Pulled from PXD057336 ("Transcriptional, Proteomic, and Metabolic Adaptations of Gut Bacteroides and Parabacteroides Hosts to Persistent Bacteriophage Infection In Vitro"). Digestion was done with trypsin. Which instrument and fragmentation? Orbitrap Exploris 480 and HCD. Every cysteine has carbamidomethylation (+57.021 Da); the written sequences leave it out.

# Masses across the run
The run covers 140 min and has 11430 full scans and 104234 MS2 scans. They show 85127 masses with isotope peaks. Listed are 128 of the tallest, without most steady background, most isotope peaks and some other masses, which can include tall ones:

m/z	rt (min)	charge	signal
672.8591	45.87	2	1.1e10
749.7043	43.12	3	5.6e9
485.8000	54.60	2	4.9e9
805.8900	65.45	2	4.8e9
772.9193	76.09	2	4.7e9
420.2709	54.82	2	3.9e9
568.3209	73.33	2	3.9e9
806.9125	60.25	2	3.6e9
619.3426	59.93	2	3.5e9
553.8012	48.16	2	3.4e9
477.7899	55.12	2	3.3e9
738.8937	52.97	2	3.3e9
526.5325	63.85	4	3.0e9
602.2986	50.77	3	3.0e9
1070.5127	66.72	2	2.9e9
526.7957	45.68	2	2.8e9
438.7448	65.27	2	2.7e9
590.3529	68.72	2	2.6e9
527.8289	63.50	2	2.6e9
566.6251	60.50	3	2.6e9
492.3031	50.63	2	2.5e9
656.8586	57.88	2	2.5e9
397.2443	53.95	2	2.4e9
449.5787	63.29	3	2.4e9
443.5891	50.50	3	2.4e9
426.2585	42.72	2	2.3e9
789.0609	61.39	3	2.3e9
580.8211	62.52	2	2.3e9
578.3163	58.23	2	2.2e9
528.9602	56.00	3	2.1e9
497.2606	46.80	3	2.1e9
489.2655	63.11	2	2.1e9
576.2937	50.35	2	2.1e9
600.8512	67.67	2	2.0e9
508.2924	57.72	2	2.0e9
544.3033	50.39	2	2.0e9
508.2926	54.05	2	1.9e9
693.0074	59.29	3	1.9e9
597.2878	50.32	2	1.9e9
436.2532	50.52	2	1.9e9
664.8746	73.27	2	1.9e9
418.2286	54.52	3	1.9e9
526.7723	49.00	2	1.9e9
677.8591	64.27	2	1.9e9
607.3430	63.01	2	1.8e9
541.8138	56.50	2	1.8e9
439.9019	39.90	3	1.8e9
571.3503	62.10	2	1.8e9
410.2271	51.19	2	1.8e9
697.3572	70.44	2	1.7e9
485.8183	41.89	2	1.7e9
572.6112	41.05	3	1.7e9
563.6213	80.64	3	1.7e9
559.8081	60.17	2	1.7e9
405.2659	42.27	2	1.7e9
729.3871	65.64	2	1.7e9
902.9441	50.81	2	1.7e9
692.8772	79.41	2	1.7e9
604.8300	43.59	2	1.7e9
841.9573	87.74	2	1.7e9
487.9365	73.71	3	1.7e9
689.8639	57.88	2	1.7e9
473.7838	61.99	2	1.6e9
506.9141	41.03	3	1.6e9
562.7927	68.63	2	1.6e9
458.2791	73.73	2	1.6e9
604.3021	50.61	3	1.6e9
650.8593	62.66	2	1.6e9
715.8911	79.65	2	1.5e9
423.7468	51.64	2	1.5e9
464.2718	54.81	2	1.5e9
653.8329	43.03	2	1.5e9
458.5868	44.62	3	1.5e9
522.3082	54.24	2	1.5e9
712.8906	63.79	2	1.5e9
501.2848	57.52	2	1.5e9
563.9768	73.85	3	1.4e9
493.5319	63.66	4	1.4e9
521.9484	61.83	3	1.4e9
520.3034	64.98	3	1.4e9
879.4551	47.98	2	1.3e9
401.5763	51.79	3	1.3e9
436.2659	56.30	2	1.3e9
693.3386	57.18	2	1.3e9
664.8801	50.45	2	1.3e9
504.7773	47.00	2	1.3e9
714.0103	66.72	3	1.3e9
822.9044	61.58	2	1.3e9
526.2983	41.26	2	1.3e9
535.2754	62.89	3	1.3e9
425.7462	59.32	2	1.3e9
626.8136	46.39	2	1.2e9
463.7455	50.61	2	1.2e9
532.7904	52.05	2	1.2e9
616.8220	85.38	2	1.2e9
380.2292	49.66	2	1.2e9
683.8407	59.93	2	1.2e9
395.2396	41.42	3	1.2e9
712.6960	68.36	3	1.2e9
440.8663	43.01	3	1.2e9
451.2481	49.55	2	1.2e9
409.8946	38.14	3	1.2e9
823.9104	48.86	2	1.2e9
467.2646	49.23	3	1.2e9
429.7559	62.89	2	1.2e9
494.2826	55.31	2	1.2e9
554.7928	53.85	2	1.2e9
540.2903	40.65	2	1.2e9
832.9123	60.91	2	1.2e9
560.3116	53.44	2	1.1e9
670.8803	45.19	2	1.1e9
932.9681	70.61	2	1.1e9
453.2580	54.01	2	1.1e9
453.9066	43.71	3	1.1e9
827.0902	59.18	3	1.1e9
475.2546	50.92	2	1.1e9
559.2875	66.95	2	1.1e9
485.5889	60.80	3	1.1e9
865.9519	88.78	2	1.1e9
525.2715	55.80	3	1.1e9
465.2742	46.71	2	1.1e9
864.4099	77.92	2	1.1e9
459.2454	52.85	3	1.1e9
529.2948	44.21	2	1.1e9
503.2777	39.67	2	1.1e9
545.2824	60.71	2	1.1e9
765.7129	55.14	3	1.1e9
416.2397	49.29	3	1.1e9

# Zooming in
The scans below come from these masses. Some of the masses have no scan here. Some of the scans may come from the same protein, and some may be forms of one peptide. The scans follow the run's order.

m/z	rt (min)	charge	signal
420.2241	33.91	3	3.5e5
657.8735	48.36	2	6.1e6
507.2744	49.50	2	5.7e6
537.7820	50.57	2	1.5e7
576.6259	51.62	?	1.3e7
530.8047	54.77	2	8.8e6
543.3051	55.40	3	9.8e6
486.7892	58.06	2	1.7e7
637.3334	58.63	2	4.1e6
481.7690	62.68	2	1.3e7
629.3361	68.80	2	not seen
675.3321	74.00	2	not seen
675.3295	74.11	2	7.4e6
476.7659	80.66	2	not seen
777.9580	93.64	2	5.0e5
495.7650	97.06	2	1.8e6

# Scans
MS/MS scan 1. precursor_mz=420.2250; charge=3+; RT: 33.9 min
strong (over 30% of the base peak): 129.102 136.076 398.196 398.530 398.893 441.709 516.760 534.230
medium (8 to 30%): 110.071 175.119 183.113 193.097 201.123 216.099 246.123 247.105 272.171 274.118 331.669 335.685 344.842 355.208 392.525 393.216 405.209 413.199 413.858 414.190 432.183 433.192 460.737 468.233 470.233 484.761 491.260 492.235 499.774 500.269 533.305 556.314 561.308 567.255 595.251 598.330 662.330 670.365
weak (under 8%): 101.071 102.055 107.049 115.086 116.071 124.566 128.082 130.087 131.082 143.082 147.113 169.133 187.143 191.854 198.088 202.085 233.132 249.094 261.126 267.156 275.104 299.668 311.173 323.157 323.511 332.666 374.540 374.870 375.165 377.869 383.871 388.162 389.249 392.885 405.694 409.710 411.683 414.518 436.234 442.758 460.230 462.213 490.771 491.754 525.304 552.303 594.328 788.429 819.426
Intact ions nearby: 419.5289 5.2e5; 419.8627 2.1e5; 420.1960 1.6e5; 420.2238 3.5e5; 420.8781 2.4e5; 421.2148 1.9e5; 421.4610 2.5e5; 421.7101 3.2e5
Annotated peaks:
imm. E 102.06
imm. H 110.07
y1 175.12
a2 233.13
b2 261.13
y4^2+ 267.16
b3-64 311.17
y5^2+ 335.69
p-64^3+ 398.89
y3 405.21
y8-18^2+ 490.77
y8-17^2+ 491.26
y8^2+ 499.77
b5-64 525.30
y4 533.31
y9^2+ 556.31
y5 670.37
Peptide candidates:
#1 M[Oxidation]LNTLHKTER (prob. 90%)

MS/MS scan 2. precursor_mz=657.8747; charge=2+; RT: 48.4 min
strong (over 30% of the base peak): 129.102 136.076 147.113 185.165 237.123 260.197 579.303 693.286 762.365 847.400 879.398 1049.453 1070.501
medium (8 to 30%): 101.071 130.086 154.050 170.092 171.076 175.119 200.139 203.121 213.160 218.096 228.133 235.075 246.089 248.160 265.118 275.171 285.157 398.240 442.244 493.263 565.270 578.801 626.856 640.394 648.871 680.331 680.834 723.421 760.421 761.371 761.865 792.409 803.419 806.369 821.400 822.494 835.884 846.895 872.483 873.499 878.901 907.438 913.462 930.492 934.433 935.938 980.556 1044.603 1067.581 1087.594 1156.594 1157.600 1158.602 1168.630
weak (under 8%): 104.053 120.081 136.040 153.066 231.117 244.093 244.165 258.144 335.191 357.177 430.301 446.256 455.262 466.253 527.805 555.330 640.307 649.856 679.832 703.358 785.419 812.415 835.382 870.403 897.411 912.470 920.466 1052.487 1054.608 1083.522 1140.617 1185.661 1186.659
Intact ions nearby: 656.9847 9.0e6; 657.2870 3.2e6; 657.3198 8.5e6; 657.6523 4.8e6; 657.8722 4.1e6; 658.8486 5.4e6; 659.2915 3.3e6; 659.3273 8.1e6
Annotated peaks:
y1-18 129.10
y1-17 130.09
y1 147.11
y2 248.16
y3 335.19
b4 442.24
b9-18^2+ 446.26
b9^2+ 455.26
y5 493.26
b5 555.33
p-18^2+ 648.87
b7 723.42
y8 760.42
b8 822.49
y9 873.50
b10 980.56
b11 1067.58
y11 1087.59
b12 1168.63
Peptide candidates:
#1 ARVDLPAVSASTK (prob. 90%)

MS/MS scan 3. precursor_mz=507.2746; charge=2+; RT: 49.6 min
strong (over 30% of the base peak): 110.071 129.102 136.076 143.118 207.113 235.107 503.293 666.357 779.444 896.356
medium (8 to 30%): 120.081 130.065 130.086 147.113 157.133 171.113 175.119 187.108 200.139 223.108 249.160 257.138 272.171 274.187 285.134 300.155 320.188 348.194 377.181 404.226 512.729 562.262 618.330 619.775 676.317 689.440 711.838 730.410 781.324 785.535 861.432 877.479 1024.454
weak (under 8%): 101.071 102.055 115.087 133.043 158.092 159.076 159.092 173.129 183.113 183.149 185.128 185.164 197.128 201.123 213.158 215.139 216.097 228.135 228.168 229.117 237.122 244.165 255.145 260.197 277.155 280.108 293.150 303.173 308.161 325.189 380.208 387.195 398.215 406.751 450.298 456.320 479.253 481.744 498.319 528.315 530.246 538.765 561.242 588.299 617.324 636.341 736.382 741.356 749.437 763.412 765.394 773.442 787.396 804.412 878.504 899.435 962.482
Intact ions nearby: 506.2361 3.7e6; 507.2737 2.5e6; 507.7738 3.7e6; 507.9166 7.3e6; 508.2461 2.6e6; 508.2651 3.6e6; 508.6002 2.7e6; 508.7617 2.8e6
Annotated peaks:
imm. Q 101.07
imm. Y 136.08
y1-17 158.09
y1 175.12
a2 207.11
b2 235.11
b3 348.19
y3-17 387.20
y3 404.23
y4 503.29
y5 666.36
y6 779.44
Peptide candidates:
#1 AYIYVTQR (prob. 99%)
Another precursor seems to contribute: AYLVNTGWNGSGKR (3+, m/z 508.26): y6 618.33, y7 804.41, y8 861.43, y9 962.48

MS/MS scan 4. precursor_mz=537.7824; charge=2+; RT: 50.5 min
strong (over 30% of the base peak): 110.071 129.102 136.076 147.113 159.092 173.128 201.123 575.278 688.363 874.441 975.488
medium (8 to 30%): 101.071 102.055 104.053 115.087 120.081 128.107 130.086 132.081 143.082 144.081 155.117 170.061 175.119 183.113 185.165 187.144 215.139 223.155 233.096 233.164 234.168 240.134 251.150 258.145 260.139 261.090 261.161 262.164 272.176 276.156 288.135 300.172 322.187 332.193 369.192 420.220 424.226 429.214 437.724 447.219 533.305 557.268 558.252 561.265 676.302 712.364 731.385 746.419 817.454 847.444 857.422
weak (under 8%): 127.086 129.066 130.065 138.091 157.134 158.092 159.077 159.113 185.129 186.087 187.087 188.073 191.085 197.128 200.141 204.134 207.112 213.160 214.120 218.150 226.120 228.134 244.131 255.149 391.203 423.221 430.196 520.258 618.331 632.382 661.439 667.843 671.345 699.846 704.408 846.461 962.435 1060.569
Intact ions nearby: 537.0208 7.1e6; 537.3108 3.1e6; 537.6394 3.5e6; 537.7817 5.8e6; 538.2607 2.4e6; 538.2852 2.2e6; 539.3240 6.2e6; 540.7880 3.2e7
Annotated peaks:
imm. Q 101.07
y1-18 129.10
y1-17 130.09
y1 147.11
internal-NA-28 158.09
imm. W 159.09
a2 173.13
b2-18 183.11
internal-NA 186.09
y2-18 200.14
b2 201.12
y2 218.15
internal-TW-28 260.14
internal-WI-28 272.18
internal-TW 288.14
internal-WI 300.17
y3 332.19
b3-18 369.19
y4-18 429.21
y4-17 430.20
y7^2+ 437.72
y4 447.22
y5-18 557.27
y5-17 558.25
y5 575.28
y6 688.36
b7 857.42
y7 874.44
y8 975.49
Peptide candidates:
#1 VTWIQDNAK (prob. 99%)

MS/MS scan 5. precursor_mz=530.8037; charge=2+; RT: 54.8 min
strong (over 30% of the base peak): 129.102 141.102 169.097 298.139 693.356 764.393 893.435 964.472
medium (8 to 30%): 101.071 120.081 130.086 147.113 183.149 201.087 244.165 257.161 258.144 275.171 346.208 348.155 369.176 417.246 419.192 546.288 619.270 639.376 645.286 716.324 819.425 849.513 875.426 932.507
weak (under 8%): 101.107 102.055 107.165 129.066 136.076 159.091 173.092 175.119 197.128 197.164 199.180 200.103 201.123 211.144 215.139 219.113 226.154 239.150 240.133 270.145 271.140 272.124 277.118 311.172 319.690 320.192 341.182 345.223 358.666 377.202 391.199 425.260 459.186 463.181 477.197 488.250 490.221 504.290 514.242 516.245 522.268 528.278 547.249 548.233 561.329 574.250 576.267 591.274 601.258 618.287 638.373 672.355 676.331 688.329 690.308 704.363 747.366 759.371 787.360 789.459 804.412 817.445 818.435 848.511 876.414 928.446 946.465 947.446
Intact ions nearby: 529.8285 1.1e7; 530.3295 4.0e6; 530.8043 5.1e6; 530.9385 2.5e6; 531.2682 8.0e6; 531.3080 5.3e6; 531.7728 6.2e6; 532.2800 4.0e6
Annotated peaks:
a1 101.11
imm. E 102.06
imm. F 120.08
y1-18 129.10
y1-17 130.09
y1 147.11
y2-18 226.15
y2 244.17
y6 672.36
b6 704.36
b7 817.45
y7 819.43
y8 932.51
Peptide candidates:
#1 KLFDEALPK (prob. 90%)

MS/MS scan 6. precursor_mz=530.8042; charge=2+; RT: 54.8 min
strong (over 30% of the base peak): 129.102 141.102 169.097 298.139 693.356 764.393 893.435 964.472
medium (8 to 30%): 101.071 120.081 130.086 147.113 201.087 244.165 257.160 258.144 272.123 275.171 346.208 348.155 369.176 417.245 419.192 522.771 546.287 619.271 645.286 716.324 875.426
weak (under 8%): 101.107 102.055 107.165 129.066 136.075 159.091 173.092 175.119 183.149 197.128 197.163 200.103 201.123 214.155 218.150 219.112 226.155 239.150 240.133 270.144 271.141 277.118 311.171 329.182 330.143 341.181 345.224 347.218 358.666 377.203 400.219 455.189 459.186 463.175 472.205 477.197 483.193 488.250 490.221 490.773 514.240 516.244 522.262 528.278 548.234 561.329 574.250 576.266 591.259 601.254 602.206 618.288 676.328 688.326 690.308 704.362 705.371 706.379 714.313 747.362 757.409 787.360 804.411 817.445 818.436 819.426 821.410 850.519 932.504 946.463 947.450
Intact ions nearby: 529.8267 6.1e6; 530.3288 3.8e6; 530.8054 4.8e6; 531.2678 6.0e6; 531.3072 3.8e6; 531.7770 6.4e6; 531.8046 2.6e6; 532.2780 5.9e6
The same precursor as scan 5 and at about the same time. Recurring here: that scan's b6, b7, y1, y2, y7 and y8.
Annotated peaks:
a1 101.11
imm. E 102.06
imm. F 120.08
y1-18 129.10
y1-17 130.09
y1 147.11
y2-18 226.16
y2 244.17
b7-18^2+ 400.22
b6 704.36
b7 817.45
y7 819.43
y8 932.50
Peptide candidates:
#1 KLFDEALPK (prob. 90%)

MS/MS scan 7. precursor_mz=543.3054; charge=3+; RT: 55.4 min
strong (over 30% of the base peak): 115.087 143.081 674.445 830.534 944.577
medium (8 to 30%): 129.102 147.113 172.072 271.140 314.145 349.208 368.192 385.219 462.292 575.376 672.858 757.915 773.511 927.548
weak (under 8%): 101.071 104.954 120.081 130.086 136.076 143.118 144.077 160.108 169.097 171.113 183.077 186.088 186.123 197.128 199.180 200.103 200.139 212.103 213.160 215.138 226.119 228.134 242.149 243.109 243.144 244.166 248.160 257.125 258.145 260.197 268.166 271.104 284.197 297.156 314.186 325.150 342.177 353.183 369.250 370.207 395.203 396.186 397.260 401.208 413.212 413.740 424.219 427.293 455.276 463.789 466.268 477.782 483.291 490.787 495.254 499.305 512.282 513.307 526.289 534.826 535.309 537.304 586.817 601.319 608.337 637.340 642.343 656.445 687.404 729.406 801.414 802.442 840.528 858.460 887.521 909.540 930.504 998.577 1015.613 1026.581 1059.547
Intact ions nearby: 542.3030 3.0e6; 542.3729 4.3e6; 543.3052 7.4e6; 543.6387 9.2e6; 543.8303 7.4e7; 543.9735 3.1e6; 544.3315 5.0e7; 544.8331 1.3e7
Annotated peaks:
imm. Q 101.07
y1-18 129.10
y1-17 130.09
a2 143.12
y1 147.11
b2 171.11
y2-17 258.15
b3 284.20
b9^2+ 477.78
b10-18^2+ 526.29
p-18^3+ 537.30
y10^2+ 586.82
y11^2+ 637.34
y12^2+ 672.86
y13^2+ 729.41
y14^2+ 757.92
y7 802.44
y8 930.50
y9 1059.55
Peptide candidates:
#1 LGLATLEQKDGNLQK (prob. 90%)

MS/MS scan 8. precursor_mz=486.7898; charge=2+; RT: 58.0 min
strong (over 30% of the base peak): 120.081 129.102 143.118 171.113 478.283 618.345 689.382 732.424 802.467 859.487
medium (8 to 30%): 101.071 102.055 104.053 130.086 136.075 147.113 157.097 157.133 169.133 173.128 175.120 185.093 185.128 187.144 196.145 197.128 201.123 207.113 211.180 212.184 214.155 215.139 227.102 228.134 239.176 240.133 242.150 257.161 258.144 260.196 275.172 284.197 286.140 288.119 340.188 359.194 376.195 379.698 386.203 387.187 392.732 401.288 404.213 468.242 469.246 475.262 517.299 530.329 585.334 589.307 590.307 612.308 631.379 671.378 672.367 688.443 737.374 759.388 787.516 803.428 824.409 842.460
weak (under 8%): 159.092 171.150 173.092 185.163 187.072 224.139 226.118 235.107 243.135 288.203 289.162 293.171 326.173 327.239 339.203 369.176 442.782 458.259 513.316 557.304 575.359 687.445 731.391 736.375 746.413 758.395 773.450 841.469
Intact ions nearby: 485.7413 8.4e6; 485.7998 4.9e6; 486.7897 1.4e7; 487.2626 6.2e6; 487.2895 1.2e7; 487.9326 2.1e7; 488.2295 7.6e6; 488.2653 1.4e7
Compared with scan 7, this peptide measures about 655.33 Da lighter. Shared peaks include that scan's b2, b3 and y1. Moved by the same mass: that scan's y8 to 275.17 (y2 here), y9 to 404.21 (y3 here).
Annotated peaks:
imm. Q 101.07
imm. E 102.06
y1-18 129.10
y1-17 130.09
a2 143.12
y1 147.11
b2 171.11
internal-GLA 242.15
y2-18 257.16
y2-17 258.14
y2 275.17
b3 284.20
y3-18 386.20
y3-17 387.19
y7-18^2+ 392.73
y3 404.21
y4 517.30
y5 618.35
y6-18 671.38
y6 689.38
y7 802.47
y8-18 841.47
y8-17 842.46
y8 859.49
Peptide candidates:
#1 LGLATLEQK (prob. 99%)
Another precursor seems to contribute: FSFNVSGGR (2+, m/z 485.74): y1 175.12, b2 235.11, y3 289.16, y4 376.20, y5 475.26, y6 589.31, y7 736.38

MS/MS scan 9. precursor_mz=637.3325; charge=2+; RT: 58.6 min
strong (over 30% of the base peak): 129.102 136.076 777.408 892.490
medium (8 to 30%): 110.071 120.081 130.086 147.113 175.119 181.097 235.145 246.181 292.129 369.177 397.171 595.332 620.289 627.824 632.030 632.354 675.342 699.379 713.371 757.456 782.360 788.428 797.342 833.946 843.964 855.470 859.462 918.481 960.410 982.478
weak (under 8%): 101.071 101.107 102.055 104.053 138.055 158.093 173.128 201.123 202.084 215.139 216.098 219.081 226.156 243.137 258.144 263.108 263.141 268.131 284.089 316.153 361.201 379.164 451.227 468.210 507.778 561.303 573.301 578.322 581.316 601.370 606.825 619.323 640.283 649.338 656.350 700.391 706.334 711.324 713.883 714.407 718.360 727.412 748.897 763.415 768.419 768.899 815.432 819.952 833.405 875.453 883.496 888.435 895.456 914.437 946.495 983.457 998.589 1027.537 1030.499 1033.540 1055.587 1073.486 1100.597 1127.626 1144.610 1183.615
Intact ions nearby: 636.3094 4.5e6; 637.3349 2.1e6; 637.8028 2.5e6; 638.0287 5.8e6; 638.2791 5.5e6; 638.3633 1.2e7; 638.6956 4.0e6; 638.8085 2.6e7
Annotated peaks:
a1 101.07
imm. E 102.06
y1-17 158.09
y1 175.12
a2 216.10
b3-17 284.09
b4-17 397.17
b5-17 468.21
y5 561.30
p-18^2+ 627.82
y6 675.34
b8-17 782.36
y7 788.43
y8 859.46
y11 1144.61
Peptide candidates:
#1 QDGIAINSGLER as its M+1 isotope (prob. 90%)

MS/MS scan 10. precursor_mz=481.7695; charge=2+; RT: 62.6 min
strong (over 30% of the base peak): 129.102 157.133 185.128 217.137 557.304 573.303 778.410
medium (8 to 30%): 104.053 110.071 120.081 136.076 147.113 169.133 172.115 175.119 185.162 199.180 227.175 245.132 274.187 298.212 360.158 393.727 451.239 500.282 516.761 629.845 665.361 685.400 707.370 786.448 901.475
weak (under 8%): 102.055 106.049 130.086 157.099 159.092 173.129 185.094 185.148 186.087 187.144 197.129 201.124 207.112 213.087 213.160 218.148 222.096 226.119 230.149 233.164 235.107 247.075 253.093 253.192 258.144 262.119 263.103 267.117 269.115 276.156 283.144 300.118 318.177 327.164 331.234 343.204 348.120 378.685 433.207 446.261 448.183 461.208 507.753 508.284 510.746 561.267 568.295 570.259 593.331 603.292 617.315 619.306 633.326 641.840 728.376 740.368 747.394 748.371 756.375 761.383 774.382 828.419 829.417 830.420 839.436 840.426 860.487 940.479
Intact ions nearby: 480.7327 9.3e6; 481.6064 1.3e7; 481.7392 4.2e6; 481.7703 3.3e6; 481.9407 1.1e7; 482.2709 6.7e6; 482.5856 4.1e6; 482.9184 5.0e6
Annotated peaks:
imm. F 120.08
y1-18 129.10
y1-17 130.09
y1 147.11
a2 157.13
b2 185.13
y2-17 201.12
y2 218.15
y3 331.23
y4 446.26
internal-ANFD 448.18
y5 593.33
y6 707.37
y7-17 761.38
y7 778.41
Peptide candidates:
#1 ALANFDLAK (prob. 99%)
Another precursor seems to contribute: IAILMDTKGPEVR (3+, m/z 481.61): y1 175.12, y2 274.19, b3 298.21, y4 500.28, y5 557.30, y6 685.40, y7 786.45, y8 901.48

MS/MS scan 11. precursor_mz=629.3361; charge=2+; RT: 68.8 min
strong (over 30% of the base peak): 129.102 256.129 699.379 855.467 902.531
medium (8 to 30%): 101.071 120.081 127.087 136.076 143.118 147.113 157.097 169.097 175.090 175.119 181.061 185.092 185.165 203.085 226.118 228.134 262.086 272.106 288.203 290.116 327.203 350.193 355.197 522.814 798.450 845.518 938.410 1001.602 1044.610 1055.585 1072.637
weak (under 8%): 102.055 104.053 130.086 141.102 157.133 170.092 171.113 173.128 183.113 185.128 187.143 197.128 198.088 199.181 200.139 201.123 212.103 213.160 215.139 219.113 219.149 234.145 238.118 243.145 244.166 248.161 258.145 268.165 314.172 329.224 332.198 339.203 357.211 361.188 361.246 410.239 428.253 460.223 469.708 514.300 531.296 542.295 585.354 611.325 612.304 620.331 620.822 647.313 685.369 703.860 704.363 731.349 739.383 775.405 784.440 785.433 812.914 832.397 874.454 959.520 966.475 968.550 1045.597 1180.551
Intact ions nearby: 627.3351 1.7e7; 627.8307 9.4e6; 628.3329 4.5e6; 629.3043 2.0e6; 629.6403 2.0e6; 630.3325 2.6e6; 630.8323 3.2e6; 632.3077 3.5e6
Annotated peaks:
imm. Q 101.07
imm. M 104.05
a2 175.09
y1 175.12
b2 203.09
internal-SLG 258.15
b3-18 272.11
y2 288.20
b3 290.12
y6^2+ 350.19
internal-SLGV 357.21
b5 460.22
p-18^2+ 620.33
p-17^2+ 620.82
y6 699.38
y7 798.45
y8 855.47
y9 968.55
y10 1055.59
Peptide candidates:
#1 AMSLGVPQADLR (prob. 99%)

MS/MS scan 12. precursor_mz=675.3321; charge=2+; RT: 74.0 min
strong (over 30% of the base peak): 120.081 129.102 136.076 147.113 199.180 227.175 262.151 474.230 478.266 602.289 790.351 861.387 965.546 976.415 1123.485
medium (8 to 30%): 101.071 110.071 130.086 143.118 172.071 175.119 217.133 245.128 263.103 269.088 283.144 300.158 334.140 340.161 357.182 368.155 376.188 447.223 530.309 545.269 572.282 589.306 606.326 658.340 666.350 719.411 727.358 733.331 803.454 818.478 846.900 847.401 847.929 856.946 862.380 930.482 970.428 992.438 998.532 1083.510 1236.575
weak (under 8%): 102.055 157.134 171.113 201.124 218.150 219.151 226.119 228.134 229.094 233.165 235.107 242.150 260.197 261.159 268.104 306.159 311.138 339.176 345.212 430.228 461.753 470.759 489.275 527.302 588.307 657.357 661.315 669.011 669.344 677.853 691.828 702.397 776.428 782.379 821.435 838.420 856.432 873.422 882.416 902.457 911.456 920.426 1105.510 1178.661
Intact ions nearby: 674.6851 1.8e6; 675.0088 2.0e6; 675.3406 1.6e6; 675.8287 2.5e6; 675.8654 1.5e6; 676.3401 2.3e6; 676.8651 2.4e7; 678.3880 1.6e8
Annotated peaks:
imm. F 120.08
y1 175.12
a2 199.18
internal-GAP 226.12
b2 227.18
internal-LF-28 233.17
internal-FD-28 235.11
y2-17 245.13
internal-LF 261.16
y2 262.15
internal-FD 263.10
internal-FDA 334.14
internal-LFD 376.19
internal-LFDA 447.22
y4 474.23
b4 489.28
y5 545.27
y6 602.29
y7 733.33
y8 790.35
y9 861.39
y10 976.42
y11 1123.49
y12 1236.58
Peptide candidates:
#1 ILFDAGMGAPDSR (prob. 99%)

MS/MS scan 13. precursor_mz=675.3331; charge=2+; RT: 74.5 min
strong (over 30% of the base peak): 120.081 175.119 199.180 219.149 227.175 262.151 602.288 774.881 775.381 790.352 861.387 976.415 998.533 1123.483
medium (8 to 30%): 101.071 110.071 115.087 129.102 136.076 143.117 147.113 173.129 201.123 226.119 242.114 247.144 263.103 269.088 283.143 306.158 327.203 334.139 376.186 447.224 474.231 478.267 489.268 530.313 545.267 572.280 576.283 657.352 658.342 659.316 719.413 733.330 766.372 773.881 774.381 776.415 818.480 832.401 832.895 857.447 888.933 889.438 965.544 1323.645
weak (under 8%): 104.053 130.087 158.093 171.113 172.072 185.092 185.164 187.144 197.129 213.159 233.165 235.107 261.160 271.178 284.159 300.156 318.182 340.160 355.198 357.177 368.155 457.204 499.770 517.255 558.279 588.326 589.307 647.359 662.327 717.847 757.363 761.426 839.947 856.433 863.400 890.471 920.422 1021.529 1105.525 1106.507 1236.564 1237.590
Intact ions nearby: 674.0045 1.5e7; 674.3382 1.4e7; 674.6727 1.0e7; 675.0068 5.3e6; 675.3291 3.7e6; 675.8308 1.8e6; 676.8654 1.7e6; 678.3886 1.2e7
The same precursor as scan 12 and at about the same time. Recurring here: scan 12's y5, y6, y7, y8, y9, y10, y11 and y12.
Annotated peaks:
imm. M 104.05
imm. F 120.08
y1-17 158.09
y1 175.12
a2 199.18
internal-GAP 226.12
b2 227.18
internal-LF-28 233.17
internal-FD-28 235.11
internal-LF 261.16
y2 262.15
internal-FD 263.10
internal-FDA 334.14
internal-LFD 376.19
internal-LFDA 447.22
y4-17 457.20
y4 474.23
b4 489.27
y5 545.27
y6 602.29
y7 733.33
y8 790.35
y9 861.39
y10 976.42
y11 1123.48
y12 1236.56
Peptide candidates:
#1 ILFDAGMGAPDSR (prob. 90%)

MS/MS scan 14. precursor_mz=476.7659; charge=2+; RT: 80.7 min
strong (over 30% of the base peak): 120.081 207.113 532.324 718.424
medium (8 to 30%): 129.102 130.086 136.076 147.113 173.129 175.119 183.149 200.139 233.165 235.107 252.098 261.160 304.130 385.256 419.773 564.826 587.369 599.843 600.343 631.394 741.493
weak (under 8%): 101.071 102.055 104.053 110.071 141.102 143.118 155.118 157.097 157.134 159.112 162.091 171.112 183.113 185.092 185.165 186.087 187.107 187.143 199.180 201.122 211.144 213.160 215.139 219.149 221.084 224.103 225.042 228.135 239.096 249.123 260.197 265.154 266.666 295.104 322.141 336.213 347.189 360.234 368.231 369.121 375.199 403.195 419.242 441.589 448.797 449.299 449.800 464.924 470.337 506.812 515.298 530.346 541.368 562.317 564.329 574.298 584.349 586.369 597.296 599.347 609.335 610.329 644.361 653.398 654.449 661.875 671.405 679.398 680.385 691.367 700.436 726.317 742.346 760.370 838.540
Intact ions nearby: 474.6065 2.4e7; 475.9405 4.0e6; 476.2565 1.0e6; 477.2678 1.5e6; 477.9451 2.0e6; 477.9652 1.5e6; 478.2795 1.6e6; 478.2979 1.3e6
Annotated peaks:
imm. F 120.08
internal-SV-28 159.11
y1 175.12
internal-PL-28 183.15
internal-SV 187.11
a2 207.11
internal-PL 211.14
b2 235.11
y4^2+ 266.67
b3-18 304.13
b3 322.14
y3-17 368.23
y3 385.26
b4-18 403.20
y4-17 515.30
y4 532.32
y5 631.39
y6 718.42
Peptide candidates:
#1 SFSVFPLR (prob. 98%)

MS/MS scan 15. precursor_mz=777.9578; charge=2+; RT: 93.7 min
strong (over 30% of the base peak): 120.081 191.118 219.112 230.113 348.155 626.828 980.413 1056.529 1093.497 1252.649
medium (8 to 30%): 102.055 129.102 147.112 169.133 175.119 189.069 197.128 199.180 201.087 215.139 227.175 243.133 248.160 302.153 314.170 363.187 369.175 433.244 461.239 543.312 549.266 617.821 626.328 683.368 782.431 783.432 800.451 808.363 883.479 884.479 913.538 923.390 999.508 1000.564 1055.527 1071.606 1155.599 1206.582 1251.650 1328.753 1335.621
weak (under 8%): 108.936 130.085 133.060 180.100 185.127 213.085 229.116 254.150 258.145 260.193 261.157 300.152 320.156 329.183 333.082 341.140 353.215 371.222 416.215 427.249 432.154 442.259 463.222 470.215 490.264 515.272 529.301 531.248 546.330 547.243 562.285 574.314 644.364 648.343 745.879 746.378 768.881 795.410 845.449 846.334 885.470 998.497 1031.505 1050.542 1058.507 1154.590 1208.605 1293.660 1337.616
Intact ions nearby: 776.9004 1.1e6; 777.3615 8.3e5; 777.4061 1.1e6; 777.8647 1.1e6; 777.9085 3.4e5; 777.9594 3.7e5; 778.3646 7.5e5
Annotated peaks:
y1-18 129.10
y1-17 130.09
y1 147.11
a2 199.18
b2 227.18
y2 260.19
b4-18 353.22
b4 371.22
y5 543.31
y6 644.36
y8-18 782.43
y8-17 783.43
y8 800.45
y9 913.54
y10 1000.56
y11 1071.61
y14 1328.75
Peptide candidates:
#1 LLSGLASLGVTPADIK (prob. 90%)
Another precursor seems to contribute: FAELLGDCVWDTK (2+, m/z 777.36): b2 219.11, y2 248.16, b3 348.16, y3 363.19, b4 461.24, y4 549.27, y6 808.36, y7 923.39, y8 980.41, y9 1093.50, y10 1206.58, y11 1335.62

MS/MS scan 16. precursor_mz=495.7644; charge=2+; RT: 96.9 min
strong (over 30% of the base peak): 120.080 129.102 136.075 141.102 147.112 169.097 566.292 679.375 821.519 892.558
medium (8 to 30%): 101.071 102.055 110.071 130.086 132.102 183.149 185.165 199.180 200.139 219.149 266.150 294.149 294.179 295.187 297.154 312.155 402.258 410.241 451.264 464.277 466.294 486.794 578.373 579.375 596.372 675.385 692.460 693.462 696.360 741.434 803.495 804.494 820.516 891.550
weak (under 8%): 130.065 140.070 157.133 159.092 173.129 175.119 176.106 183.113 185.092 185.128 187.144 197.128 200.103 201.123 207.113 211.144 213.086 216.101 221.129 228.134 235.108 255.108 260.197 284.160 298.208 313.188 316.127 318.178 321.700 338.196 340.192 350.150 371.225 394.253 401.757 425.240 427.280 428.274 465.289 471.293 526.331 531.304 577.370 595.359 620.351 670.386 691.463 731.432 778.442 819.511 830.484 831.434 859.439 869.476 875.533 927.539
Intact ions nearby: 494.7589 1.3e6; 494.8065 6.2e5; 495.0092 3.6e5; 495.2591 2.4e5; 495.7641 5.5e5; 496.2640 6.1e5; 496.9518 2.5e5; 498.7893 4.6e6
Annotated peaks:
imm. Q 101.07
imm. F 120.08
y1-18 129.10
y1-17 130.09
y1 147.11
a2 185.09
b2 213.09
a3 284.16
y2 294.18
b3 312.16
y6^2+ 340.19
b4 425.24
y5 566.29
y6 679.38
y7 778.44
Peptide candidates:
#1 [Gln->pyro-Glu]-QTVLNGTFK (prob. 50%)

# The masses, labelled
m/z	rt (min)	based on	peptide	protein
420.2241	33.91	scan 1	M[Oxidation]LNTLHKTER	rnpA
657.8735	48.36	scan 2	ARVDLPAVSASTK	RagB/SusD family nutrient uptake outer membrane protein (A0AAQ0LQL4)
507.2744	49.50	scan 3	AYIYVTQR	TPR repeat-containing protein YrrB (A0A6N2VGC9)
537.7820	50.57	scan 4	VTWIQDNAK	MBL fold metallo-hydrolase (A0A415A8X2)
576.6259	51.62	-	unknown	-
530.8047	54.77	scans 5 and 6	KLFDEALPK	RagB/SusD family nutrient uptake outer membrane protein (A0AAQ0LQL4)
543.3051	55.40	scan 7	LGLATLEQKDGNLQK	TPR repeat-containing protein YrrB (A0A6N2VGC9)
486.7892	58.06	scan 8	LGLATLEQK	TPR repeat-containing protein YrrB (A0A6N2VGC9)
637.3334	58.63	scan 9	QDGIAINSGLER as its M+1 isotope	SusC/RagA family TonB-linked outer membrane protein (A0AB37MCA4)
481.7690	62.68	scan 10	ALANFDLAK	RagB/SusD family nutrient uptake outer membrane protein (A0AAQ0LQL4)
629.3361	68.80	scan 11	AMSLGVPQADLR	TPR repeat-containing protein YrrB (A0A6N2VGC9)
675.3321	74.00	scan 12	ILFDAGMGAPDSR	MBL fold metallo-hydrolase (A0A415A8X2)
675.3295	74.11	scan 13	ILFDAGMGAPDSR	MBL fold metallo-hydrolase (A0A415A8X2)
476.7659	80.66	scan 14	SFSVFPLR	rnpA
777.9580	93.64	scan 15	LLSGLASLGVTPADIK	MBL fold metallo-hydrolase (A0A415A8X2)
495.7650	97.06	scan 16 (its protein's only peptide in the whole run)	[Gln->pyro-Glu]-QTVLNGTFK (uncertain)	DUF1566 domain-containing protein (A0A412JRS3), if the peptide is right (rests on one peptide)

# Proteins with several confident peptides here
- Scans 1 and 14: 2 peptides of Ribonuclease P protein component (rnpA, A0A3E4L3N7, Bacteroides intestinalis). These scans cover residues 1-10 and 27-34 of its 128 residues.
- Scans 2, 5, 6 and 10: 3 peptides of RagB/SusD family nutrient uptake outer membrane protein (DWX27_06680, A0AAQ0LQL4, Bacteroides intestinalis). These scans cover residues 142-150, 387-395 and 440-452 of its 546 residues.
- Scans 3, 7, 8 and 11: 4 peptides of TPR repeat-containing protein YrrB (yrrB_2, A0A6N2VGC9, Bacteroides intestinalis). These scans cover residues 135-142, 166-180 and 256-267 of its 274 residues.
- Scans 4, 12, 13 and 15: 3 peptides of MBL fold metallo-hydrolase (DWZ95_15720, A0A415A8X2, Bacteroides intestinalis). These scans cover residues 55-63 and 105-133 of its 285 residues.